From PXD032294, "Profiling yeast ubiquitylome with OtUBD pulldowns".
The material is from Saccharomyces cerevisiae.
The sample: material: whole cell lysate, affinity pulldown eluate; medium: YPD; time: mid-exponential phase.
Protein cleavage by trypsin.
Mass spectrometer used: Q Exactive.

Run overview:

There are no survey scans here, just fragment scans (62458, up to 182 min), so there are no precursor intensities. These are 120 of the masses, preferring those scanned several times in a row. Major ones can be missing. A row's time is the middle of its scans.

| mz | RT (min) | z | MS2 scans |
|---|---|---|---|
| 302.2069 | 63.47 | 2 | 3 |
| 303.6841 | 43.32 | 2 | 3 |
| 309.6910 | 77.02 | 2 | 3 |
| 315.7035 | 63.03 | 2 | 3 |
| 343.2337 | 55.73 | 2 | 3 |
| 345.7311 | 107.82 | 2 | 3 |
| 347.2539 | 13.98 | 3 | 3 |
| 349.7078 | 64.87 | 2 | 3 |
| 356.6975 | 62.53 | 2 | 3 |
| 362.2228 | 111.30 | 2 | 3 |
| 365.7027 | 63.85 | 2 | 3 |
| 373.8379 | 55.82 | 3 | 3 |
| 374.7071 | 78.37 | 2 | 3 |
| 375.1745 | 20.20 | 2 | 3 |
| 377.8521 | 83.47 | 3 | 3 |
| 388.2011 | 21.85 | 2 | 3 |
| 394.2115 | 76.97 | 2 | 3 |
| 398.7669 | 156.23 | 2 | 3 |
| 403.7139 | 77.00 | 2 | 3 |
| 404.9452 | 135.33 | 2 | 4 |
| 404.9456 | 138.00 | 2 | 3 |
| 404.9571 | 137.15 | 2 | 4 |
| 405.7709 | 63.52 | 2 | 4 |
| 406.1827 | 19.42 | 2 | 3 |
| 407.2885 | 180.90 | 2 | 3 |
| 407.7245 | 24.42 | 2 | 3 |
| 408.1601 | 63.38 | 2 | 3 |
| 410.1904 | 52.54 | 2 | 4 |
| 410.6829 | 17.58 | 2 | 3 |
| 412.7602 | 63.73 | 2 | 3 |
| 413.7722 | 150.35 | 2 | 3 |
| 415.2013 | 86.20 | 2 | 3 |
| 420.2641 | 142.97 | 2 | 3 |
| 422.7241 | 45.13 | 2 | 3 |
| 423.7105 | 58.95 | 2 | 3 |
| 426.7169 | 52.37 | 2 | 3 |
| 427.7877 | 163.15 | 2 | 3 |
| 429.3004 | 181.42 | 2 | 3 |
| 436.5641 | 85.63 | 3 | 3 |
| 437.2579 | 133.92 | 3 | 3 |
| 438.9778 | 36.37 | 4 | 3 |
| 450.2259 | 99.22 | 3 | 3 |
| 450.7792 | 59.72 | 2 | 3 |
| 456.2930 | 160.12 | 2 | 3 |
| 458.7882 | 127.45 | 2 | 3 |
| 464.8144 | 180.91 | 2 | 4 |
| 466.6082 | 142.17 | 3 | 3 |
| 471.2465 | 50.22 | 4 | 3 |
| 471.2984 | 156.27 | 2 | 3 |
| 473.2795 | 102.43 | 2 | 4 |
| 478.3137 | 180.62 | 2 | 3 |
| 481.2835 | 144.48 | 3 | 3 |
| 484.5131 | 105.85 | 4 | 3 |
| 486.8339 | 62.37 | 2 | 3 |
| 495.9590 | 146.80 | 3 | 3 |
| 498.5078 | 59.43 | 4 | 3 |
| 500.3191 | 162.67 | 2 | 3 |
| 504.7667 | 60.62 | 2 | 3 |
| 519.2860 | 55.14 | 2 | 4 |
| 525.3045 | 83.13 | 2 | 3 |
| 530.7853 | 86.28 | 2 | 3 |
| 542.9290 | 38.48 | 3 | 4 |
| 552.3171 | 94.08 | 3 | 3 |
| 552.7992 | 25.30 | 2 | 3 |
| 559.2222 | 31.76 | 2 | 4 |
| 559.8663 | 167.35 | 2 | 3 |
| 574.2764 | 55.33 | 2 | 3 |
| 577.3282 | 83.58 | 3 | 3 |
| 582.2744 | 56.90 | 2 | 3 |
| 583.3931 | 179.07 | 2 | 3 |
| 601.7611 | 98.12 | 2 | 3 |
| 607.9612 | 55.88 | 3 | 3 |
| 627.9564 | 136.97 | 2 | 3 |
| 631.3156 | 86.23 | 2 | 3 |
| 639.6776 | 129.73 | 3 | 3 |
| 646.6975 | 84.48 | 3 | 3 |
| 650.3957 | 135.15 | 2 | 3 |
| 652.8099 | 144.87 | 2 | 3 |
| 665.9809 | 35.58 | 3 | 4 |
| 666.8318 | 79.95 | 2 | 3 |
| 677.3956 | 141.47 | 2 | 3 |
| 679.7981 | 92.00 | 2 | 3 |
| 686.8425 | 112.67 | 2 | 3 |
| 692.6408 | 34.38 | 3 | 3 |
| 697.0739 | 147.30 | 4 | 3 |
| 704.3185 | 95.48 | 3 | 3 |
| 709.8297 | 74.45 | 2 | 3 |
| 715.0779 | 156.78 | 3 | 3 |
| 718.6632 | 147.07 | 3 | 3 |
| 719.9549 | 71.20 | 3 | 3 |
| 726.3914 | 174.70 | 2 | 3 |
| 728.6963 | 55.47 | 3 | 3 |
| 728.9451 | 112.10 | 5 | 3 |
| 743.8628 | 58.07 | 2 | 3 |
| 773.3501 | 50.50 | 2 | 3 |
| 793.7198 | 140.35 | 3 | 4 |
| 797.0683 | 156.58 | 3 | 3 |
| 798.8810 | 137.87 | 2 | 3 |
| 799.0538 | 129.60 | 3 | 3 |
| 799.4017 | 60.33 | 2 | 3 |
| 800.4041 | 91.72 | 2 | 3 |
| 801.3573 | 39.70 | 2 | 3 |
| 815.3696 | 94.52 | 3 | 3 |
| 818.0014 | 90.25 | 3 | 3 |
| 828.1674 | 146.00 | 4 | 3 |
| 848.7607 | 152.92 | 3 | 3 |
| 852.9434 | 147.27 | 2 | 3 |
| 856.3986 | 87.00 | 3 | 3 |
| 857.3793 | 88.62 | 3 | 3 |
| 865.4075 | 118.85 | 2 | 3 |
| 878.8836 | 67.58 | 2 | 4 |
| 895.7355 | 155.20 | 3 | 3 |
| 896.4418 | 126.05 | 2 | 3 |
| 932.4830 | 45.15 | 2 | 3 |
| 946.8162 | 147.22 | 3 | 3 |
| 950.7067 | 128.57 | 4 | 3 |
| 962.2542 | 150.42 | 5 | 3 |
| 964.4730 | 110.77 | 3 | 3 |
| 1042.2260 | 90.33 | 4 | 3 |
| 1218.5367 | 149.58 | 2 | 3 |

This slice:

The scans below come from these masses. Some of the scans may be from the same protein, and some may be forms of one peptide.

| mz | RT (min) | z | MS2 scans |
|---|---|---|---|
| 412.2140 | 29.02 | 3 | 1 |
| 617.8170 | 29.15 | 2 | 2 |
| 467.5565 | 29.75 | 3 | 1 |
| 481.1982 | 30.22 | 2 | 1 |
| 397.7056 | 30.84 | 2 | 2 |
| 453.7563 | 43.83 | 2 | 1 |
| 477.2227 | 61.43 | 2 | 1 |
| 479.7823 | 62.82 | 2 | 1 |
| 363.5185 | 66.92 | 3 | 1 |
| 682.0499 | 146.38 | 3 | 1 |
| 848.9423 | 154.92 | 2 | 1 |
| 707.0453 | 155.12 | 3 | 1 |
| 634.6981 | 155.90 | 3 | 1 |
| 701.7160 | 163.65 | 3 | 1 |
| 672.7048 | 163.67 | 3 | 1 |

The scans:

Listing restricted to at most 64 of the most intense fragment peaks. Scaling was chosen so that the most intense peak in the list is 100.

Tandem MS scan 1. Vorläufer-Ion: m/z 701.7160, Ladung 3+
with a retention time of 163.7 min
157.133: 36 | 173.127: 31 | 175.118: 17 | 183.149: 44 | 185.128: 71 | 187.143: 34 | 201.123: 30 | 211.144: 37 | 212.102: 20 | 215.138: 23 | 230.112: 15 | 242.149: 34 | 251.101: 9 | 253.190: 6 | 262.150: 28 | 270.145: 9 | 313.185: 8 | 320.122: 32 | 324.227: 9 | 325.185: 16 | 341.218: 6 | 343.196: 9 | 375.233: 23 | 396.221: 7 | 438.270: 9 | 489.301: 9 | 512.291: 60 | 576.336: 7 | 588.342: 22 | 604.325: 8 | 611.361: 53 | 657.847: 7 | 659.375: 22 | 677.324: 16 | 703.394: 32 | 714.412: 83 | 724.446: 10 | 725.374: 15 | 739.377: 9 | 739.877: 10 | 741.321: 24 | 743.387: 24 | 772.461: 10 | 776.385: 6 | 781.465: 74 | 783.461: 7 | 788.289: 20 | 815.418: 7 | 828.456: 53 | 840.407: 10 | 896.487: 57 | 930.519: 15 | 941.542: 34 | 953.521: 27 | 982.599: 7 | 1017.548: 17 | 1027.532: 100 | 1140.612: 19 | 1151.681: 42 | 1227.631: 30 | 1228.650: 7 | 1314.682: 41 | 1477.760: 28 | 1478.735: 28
Ions assigned: y(9) (1027.532) | y(7) (781.465) | b(2) (185.128) | y(4) (512.291) | y(8) (896.487) | y(5) (611.361) | y(12) (1314.682) | a(2) (157.133) | int. IQ (242.149) | int. TV-CO (173.127) | int. TV (201.123) | y(11) (1227.631) | y(13) (1477.760) | y(2) (262.150) | y(3) (375.233) | int. QT-H2O (212.102) | y(10) (1140.612) | y(1) (175.118) | int. IQT-H2O (325.185) | int. QT (230.112) | y(13)^2 M+1 (739.877) | y(6) (724.446) | y(13)^2 (739.377) | int. IQT (343.196) | int. YS (251.101) | int. AIQ (313.185) | y(12)^2 (657.847)
Proposed sequence: IAIQTVYSSIMDGIVHISR (almost certain, 99%)
Further peaks fit a co-eluting peptide: LTEQTGIPLPLINPSELLR/3 at m/z 702.07, with b(2) (215.138) | y(6) (714.412) | b(7) (743.387) | y(7) (828.456) | y(8) (941.542) | b(9) (953.521) | y(10) (1151.681)

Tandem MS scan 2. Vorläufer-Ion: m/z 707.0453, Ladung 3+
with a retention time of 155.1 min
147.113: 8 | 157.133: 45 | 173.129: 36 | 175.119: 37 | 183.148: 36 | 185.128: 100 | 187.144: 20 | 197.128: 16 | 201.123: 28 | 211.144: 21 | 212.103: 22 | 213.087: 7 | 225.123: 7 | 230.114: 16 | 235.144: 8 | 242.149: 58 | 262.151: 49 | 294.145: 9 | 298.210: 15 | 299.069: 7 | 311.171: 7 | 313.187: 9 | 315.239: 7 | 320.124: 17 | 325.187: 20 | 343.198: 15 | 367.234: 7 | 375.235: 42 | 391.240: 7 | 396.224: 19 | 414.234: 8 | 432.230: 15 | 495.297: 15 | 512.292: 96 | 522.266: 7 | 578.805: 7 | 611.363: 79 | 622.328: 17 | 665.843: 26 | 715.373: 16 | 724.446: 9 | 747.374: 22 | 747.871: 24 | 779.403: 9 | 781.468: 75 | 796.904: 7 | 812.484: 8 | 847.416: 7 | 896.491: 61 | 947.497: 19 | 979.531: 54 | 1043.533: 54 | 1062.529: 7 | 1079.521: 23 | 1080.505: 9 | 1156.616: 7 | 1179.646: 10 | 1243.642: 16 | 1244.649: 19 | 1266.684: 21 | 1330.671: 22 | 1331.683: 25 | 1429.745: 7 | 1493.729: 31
Relative to scan 1, the neutral mass is about 15.99 Da heavier. Recurring here: that scan's y(1), y(2), y(3), y(4), y(5), y(6), y(7) and y(8). Shifted by that mass, divided by the ion's charge: that scan's y(9) to 1043.533, y(10) to 1156.616, y(11) to 1243.642, y(12) to 1330.671, y(12)^2 to 665.843.
Ions assigned: b(2) (185.128) | y(4) (512.292) | y(5) (611.363) | y(7) (781.468) | y(8) (896.491) | int. IQ (242.149) | y(9)-CH4SO (979.531) | y(9) (1043.533) | y(2) (262.151) | a(2) (157.133) | y(3) (375.235) | y(1) (175.119) | int. TV-CO (173.129) | y(13) (1493.729) | int. TV (201.123) | y(12)^2 (665.843) | b(13)-CH4SO (1331.683) | y(13)^2 M+1 (747.871) | int. QT-H2O (212.103) | y(12) (1330.671) | y(13)^2 (747.374) | y(12)-CH4SO (1266.684) | int. IQT-H2O (325.187) | y(11) M+1 (1244.649) | y(11)^2 (622.328) | y(13)-CH4SO^2 (715.373) | y(11) (1243.642) | int. QT (230.114) | int. IQT (343.198) | b(3) (298.210) | y(11)-CH4SO (1179.646) | int. AIQ (313.187) | y(6) (724.446) | int. AIQT (414.234) | y(10) (1156.616) | y(10)^2 (578.805) | y(7)^2 (391.240) | y(13)-CH4SO (1429.745) | y(14)^2 (796.904) | y(9)^2 (522.266)
Proposed sequence: IAIQTVYSSIM[Oxidation]DGIVHISR (almost certain, 99%)

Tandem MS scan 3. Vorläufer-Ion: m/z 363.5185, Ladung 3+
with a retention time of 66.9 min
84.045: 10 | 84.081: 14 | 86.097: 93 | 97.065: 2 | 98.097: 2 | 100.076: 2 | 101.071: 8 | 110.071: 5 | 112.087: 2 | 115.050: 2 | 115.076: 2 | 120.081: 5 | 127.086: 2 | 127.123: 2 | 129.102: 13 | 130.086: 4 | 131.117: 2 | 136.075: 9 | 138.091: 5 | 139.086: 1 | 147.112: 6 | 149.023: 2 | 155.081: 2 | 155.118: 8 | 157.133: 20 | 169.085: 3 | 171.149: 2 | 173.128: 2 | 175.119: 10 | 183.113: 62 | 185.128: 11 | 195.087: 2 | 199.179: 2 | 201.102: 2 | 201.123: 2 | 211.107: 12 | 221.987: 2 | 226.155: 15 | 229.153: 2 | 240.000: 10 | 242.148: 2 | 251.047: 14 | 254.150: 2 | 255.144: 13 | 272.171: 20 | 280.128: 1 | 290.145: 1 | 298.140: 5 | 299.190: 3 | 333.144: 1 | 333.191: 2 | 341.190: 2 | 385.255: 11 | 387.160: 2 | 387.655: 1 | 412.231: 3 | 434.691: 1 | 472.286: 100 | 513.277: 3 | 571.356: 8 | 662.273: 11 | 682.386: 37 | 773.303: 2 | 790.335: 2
Ions assigned: immonium L/I (86.097) | a(2) (157.133) | immonium K-NH3 (84.081) | y(1)-H2O (129.102) | y(6) (662.273) | b(2) (185.128) | immonium Q-NH3 (84.045) | immonium Q (101.071) | y(1) (147.112) | immonium H (110.071) | y(1)-NH3 (130.086) | y(4) (412.231) | y(5) (513.277) | y(7)-NH3 (773.303) | y(3) (341.190) | y(7)-NH3^2 (387.160) | y(7) (790.335)
Proposed sequence: LALQC[Methylthio]TAGHK selected as M+1 (highly likely, 95%)

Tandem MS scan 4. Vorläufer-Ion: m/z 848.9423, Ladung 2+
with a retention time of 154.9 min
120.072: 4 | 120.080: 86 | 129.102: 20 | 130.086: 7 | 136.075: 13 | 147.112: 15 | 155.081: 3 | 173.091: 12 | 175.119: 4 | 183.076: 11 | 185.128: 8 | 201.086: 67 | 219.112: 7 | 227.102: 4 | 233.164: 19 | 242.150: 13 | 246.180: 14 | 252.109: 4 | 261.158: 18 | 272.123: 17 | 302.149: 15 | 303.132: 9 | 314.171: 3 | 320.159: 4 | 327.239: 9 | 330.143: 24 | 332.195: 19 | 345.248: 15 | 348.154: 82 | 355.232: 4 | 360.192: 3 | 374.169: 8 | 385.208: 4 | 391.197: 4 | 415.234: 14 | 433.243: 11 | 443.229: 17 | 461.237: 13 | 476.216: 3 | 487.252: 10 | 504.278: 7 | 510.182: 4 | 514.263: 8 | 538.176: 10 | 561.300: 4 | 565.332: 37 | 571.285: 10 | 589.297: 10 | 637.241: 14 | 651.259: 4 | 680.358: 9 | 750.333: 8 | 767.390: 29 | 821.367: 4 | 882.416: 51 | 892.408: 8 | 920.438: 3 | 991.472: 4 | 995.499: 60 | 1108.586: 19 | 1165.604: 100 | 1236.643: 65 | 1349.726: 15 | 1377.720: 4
Ions assigned: y(11) (1165.604) | immonium F (120.080) | b(3) (348.154) | b(2) (201.086) | y(12) (1236.643) | y(9) (995.499) | y(8) (882.416) | y(5) (565.332) | y(7) (767.390) | b(3)-H2O (330.143) | y(1)-H2O (129.102) | int. FL-CO (233.164) | int. AFL (332.195) | y(10) (1108.586) | int. FL (261.158) | b(4)-H2O (443.229) | y(13) (1349.726) | y(3) (345.248) | y(1) (147.112) | y(2) (246.180) | int. LAG (242.150) | b(4) (461.237) | immonium Y (136.075) | a(2) (173.091) | b(2)-H2O (183.076) | a(4) (433.243) | b(6) (589.297) | b(6)-H2O (571.285) | y(3)-H2O (327.239) | y(6) (680.358) | b(5)-H2O (514.263) | int. LA (185.128) | int. AF (219.112) | y(1)-NH3 (130.086) | a(3) (320.159) | a(6) (561.300) | int. LAGL (355.232)
Proposed sequence: EAFLAGLIDSDGYVVK (almost certain, 99%)

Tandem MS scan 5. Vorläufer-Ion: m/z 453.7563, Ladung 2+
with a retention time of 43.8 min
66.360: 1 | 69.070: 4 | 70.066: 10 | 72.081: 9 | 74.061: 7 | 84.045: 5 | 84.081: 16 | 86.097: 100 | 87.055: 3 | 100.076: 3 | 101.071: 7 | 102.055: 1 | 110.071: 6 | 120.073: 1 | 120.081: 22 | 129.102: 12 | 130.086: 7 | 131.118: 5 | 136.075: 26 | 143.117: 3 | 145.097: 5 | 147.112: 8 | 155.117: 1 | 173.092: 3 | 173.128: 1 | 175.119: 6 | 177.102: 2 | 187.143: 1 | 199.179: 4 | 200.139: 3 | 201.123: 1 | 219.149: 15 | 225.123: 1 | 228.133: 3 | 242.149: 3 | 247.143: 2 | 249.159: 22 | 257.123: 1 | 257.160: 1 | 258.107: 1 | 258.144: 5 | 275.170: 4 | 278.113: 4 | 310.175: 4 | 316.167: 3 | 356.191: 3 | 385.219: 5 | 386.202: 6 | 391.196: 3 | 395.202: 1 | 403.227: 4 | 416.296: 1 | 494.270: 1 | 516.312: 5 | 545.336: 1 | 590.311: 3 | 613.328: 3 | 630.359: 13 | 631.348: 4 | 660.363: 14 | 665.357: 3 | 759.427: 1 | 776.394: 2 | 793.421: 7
Ions assigned: immonium L/I (86.097) | immonium Y (136.075) | a(2) (249.159) | immonium K-NH3 (84.081) | y(5) (630.359) | y(1)-H2O (129.102) | y(1) (147.112) | y(6) (793.421) | immonium Q (101.071) | y(1)-NH3 (130.086) | y(3)-NH3 (386.202) | y(3)-H2O (385.219) | y(2)-NH3 (258.144) | y(4) (516.312) | immonium Q-NH3 (84.045) | y(2) (275.170) | y(3) (403.227) | int. YN (278.113) | int. NI (228.133) | immonium N (87.055) | int. NI-CO (200.139) | int. NIQ (356.191) | y(5)-NH3 (613.328) | b(3) (391.196) | int. IQ (242.149) | y(6)-NH3 (776.394) | int. QQ (257.123) | y(2)-H2O (257.160)
Proposed sequence: IYNIQQK (almost certain, 99%)

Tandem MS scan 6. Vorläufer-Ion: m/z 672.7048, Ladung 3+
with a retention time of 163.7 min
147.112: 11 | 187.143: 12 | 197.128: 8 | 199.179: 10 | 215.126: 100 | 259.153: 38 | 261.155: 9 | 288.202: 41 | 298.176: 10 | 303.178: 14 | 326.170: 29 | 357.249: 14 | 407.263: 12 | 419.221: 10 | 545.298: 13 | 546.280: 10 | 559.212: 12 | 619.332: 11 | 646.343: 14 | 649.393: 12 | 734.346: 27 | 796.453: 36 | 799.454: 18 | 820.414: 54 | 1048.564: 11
Ions assigned: y(8) (820.414) | b(7) (796.453) | b(3) (326.170) | b(6) (649.393) | y(1) (147.112) | y(6) (619.332) | y(4) (419.221) | a(3) (298.176) | y(2) (261.155)
Proposed sequence: IPDLPIFVSTLSNSLASNK (highly likely, 90%)

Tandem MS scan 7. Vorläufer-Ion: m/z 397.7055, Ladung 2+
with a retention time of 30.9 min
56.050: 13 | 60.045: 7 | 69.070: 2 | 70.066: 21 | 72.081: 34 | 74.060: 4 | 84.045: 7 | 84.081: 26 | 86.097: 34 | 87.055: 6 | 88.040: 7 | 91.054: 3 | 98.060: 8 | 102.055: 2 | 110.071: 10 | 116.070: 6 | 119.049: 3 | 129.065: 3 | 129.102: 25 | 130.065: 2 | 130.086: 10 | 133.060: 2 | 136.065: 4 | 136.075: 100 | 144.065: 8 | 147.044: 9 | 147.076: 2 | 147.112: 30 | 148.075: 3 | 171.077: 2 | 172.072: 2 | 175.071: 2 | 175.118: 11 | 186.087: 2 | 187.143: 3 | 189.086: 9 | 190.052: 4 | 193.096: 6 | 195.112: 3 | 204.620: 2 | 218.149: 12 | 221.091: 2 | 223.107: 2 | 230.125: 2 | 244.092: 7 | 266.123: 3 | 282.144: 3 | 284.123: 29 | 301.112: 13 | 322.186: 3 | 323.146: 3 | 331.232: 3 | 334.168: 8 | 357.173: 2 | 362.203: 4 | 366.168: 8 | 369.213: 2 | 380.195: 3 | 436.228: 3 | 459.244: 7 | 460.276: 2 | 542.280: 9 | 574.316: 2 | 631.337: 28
Ions assigned: immonium Y (136.075) | immonium L/I (86.097) | y(1) (147.112) | y(6) (631.337) | immonium K-NH3 (84.081) | y(1)-H2O (129.102) | int. GNE (301.112) | y(2) (218.149) | y(1)-NH3 (130.086) | immonium E-H2O (84.045) | a(2) (193.096) | immonium N (87.055) | y(3) (331.232) | y(4) (460.276) | b(2) (221.091) | int. NEI (357.173) | y(5) (574.316) | immonium E (102.055)
Proposed sequence: YGNEIAK (almost certain, 99%)

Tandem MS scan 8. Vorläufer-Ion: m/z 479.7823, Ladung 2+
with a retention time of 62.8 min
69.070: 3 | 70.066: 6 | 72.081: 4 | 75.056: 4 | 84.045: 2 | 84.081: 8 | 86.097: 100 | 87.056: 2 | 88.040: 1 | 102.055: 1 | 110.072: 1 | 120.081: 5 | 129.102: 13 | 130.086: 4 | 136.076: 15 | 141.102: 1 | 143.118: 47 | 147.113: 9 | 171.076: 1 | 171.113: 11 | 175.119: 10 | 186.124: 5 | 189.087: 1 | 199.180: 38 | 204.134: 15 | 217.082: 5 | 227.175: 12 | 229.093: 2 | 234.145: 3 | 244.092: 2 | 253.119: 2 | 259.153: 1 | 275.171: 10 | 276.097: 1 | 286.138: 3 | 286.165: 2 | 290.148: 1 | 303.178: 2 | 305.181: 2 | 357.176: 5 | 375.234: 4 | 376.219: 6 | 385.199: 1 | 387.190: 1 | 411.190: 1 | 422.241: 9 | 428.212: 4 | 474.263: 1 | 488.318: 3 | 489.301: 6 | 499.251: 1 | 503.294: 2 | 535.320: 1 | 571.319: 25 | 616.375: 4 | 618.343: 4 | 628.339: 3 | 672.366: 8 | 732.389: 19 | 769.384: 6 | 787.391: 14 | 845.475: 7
Ions assigned: immonium L/I (86.097) | a(2) (199.180) | y(7) (732.389) | y(1)-H2O (129.102) | b(2) (227.175) | y(1) (147.113) | immonium K-NH3 (84.081) | y(8) (845.475) | y(5) (489.301) | y(4) (376.219) | int. LNE (357.176) | y(6) (618.343) | int. NELA (428.212) | y(1)-NH3 (130.086) | y(2) (234.145) | int. NE (244.092) | immonium N (87.056) | immonium E-H2O (84.045) | y(3) (305.181) | immonium E (102.055)
Proposed sequence: ILNELAASK (almost certain, 99%)

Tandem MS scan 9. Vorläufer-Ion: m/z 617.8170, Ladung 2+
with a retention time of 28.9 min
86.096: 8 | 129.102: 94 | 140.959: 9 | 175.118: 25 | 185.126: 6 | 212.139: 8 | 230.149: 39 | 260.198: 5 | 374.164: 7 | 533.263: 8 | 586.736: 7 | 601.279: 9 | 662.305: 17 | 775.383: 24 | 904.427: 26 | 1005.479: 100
Ions assigned: y(8) (1005.479) | b(2) (230.149) | y(7) (904.427) | y(1) (175.118) | y(6) (775.383) | y(5) (662.305) | y(4) (533.263) | immonium L/I (86.096) | b(2)-H2O (212.139)
Proposed sequence: TKTELEETQR (almost certain, 99%)

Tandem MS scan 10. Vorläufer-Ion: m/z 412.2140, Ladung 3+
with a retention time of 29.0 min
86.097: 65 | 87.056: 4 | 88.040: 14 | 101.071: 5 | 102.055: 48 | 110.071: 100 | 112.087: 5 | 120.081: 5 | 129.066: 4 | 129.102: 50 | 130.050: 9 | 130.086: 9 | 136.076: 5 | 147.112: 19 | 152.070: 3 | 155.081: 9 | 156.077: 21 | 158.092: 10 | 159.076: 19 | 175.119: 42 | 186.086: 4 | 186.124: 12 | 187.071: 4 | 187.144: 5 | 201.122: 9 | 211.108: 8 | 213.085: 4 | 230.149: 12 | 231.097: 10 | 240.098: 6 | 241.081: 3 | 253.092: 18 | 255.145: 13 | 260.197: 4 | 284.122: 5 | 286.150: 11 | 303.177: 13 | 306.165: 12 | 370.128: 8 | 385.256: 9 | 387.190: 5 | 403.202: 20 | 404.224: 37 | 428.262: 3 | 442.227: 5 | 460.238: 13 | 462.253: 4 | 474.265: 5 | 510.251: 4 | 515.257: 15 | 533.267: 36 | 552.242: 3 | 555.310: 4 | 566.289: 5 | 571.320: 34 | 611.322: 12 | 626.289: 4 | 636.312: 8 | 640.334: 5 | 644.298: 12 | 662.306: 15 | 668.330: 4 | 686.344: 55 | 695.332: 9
Same neutral mass as scan 9, at another charge and at about the same time. Shared peaks include scan 9's b(2), y(1), y(4) and y(5).
Ions assigned: immonium L/I (86.097) | immonium E (102.055) | y(1) (175.119) | y(3) (404.224) | y(4) (533.267) | y(4)-H2O (515.257) | y(5) (662.306) | b(4) (460.238) | y(2) (303.177) | y(5)-H2O (644.298) | b(2) (230.149) | y(2)-NH3 (286.150) | y(1)-NH3 (158.092) | immonium Q (101.071) | immonium R-NH3 (112.087) | b(4)-H2O (442.227) | b(5)-H2O (555.310)
Proposed sequence: TKTELEETQR (almost certain, 99%)

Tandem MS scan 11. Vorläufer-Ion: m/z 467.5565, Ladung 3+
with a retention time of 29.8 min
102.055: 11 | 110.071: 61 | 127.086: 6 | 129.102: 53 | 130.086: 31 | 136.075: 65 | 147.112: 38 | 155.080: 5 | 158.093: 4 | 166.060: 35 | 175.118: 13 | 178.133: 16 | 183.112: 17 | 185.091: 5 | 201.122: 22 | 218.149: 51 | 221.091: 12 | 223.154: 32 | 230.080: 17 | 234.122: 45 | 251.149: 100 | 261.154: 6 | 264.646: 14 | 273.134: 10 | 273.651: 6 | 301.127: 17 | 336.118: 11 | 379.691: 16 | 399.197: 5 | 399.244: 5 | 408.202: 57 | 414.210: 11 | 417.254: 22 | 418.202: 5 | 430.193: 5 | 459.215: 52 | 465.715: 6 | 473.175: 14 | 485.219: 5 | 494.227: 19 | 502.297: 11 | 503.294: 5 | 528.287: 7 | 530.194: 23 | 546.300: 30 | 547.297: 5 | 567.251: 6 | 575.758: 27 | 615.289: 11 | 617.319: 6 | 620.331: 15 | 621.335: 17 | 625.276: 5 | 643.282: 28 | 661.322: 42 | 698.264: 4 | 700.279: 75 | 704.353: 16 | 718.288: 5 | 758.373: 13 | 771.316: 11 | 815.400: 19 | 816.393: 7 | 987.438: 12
Ions assigned: b(2) (251.149) | immonium Y (136.075) | immonium H (110.071) | y(7)^2 (408.202) | y(1)-H2O (129.102) | y(5) (661.322) | y(1) (147.112) | a(2) (223.154) | y(1)-NH3 (130.086) | y(4) (546.300) | b(6) (643.282) | y(10)^2 (575.758) | y(3) (417.254) | y(9)^2 (494.227) | y(7) (815.400) | int. HY (301.127) | y(6)^2 (379.691) | y(4)-H2O^2 (264.646) | int. HYGD (473.175) | y(6) (758.373) | int. YG (221.091) | y(9) (987.438) | b(3) (414.210) | int. YGD (336.118) | a(6) (615.289) | immonium E (102.055) | int. HY-CO (273.134) | y(4)-H2O (528.287) | y(8)^2 (465.715) | int. GP-CO (127.086) | y(4)^2 (273.651) | y(10)-NH3^2 (567.251) | b(6)-H2O (625.276) | y(3)-H2O (399.244) | int. GP (155.080) | y(7)-H2O^2 (399.197) | y(9)-H2O^2 (485.219)
Proposed sequence: LHYGDGPDENRK (almost certain, 99%)

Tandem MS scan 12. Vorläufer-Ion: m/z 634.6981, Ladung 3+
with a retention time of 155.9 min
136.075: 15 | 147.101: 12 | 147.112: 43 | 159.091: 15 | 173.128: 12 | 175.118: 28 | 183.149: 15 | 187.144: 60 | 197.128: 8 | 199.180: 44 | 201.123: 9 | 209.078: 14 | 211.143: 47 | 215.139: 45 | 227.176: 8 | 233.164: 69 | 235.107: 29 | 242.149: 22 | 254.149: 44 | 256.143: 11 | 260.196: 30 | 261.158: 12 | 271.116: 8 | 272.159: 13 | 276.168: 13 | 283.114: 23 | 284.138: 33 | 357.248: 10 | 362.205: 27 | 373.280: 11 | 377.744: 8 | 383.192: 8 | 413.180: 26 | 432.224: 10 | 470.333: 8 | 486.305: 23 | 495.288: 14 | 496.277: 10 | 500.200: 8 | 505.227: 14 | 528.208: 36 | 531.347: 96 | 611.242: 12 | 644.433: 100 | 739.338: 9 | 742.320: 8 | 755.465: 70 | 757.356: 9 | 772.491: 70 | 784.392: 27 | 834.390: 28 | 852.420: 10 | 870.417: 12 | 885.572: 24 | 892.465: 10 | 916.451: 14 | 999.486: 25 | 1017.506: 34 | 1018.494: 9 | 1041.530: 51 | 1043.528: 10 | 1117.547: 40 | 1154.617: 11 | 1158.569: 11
Ions assigned: y(6) (644.433) | y(5) (531.347) | y(7) (772.491) | y(7)-NH3 (755.465) | a(2) (233.164) | y(3)^2 (187.144) | int. TL (215.139) | int. LGT-H2O (254.149) | int. LI-CO (199.180) | y(1) (147.112) | int. PWED (528.208) | b(8) (1017.506) | int. PW (284.138) | y(2) (260.196) | b(6)-NH3 (784.392) | int. PWE (413.180) | b(8)-H2O (999.486) | y(8) (885.572) | b(4) (486.305) | int. LQ (242.149) | immonium W (159.091) | b(7) (916.451) | int. LGT (272.159) | int. FK (276.168) | b(2) (261.158) | int. PW-CO (256.143) | y(3) (373.280) | int. LI (227.176) | int. TL-H2O (197.128) | y(7)-H2O^2 (377.744)
Proposed sequence: LFKPWEDTLQLGTLIK (almost certain, 99%)

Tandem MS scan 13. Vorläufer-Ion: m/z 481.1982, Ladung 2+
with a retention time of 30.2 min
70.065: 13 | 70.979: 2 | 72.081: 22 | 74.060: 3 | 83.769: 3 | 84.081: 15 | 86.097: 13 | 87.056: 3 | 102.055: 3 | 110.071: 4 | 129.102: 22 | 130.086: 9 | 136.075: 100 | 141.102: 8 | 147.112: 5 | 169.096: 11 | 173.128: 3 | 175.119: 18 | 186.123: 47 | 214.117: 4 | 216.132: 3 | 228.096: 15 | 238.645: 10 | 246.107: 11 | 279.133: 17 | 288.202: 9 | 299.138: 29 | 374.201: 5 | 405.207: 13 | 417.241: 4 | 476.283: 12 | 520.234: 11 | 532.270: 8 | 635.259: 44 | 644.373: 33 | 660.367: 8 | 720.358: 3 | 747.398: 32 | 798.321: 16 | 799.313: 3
Ions assigned: immonium Y (136.075) | y(5) (635.259) | a(2) (299.138) | y(1) (175.119) | y(6) (798.321) | y(3) (405.207) | y(4) (520.234) | immonium E (102.055) | immonium T (74.060)
Proposed sequence: YYDDTER (almost certain, 99%)

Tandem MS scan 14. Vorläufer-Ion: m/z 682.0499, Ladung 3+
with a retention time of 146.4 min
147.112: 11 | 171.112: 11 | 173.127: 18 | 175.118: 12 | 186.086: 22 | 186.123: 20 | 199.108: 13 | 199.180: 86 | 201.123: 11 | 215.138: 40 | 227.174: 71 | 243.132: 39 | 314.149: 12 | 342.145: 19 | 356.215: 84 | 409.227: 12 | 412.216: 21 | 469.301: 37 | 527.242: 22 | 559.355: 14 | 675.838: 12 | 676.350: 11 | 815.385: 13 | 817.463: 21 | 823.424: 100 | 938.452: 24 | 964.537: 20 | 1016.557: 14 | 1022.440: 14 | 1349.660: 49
Ions assigned: y(7) (823.424) | a(2) (199.180) | b(3) (356.215) | b(2) (227.174) | y(12) (1349.660) | int. IE-CO (215.138) | int. IE (243.132) | b(4) (469.301) | y(8) (938.452) | int. PTNVD (527.242) | y(7)^2 (412.216) | int. PT (199.108) | y(1) (147.112) | int. PT-CO (171.112)
Proposed sequence: IIELILPTNVDPEAELHK (highly likely, 90%)

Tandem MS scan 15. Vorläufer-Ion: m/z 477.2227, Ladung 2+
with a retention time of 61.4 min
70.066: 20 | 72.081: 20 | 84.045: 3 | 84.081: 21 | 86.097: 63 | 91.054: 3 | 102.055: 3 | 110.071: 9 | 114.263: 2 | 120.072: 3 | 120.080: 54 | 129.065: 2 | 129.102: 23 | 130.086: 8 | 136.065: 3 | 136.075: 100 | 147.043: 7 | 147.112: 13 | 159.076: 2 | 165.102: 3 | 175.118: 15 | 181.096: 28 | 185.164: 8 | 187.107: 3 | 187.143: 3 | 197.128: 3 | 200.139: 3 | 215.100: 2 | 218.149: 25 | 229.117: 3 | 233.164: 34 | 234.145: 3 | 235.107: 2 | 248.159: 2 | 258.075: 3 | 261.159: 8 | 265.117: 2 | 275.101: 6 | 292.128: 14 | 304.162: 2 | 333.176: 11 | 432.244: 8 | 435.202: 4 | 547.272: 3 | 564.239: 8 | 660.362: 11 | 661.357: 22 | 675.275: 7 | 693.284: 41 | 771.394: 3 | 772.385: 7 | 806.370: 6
Ions assigned: immonium L/I (86.097) | immonium F (120.080) | y(5) (693.284) | a(2) (233.164) | y(1) (175.118) | b(2) (261.159) | y(4) (564.239) | y(5)-H2O (675.275) | y(6) (806.370) | y(3) (435.202) | immonium E (102.055) | immonium E-H2O (84.045) | y(2) (304.162)
Proposed sequence: FIEEMER (almost certain, 99%)

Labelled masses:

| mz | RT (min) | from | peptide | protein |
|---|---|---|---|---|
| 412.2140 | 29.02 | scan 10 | TKTELEETQR | KES1 |
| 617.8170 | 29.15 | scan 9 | TKTELEETQR | KES1 |
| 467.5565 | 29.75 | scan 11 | LHYGDGPDENRK | HO |
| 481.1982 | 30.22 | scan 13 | YYDDTER | URB1 |
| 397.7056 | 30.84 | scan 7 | YGNEIAK | URB1 |
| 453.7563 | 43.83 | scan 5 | IYNIQQK | HO |
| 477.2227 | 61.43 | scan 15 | FIEEMER | HO |
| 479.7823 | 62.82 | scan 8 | ILNELAASK | URB1 |
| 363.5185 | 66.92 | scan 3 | LALQC[Methylthio]TAGHK selected as M+1 | HO |
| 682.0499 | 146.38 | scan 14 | IIELILPTNVDPEAELHK | WHI2 |
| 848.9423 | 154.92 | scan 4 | EAFLAGLIDSDGYVVK | HO |
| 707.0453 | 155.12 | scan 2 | IAIQTVYSSIM[Oxidation]DGIVHISR | HO |
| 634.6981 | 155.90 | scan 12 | LFKPWEDTLQLGTLIK | URB1 |
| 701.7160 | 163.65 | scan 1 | IAIQTVYSSIMDGIVHISR | HO |
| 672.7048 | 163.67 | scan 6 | IPDLPIFVSTLSNSLASNK | URB1 |

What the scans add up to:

- Scans 1, 2, 3, 4, 5, 11 and 15: 6 peptides of Homothallic switching endonuclease (HO, P09932). These scans cover residues 47-53, 77-86, 148-154, 270-281, 323-338 and 348-366 of its 586 residues.
- Scans 6, 7, 8, 12 and 13: 5 peptides of Nucleolar pre-ribosomal-associated protein 1 (URB1, P34241). These scans cover residues 261-269, 343-358, 488-506, 1084-1090 and 1407-1413 of its 1764 residues.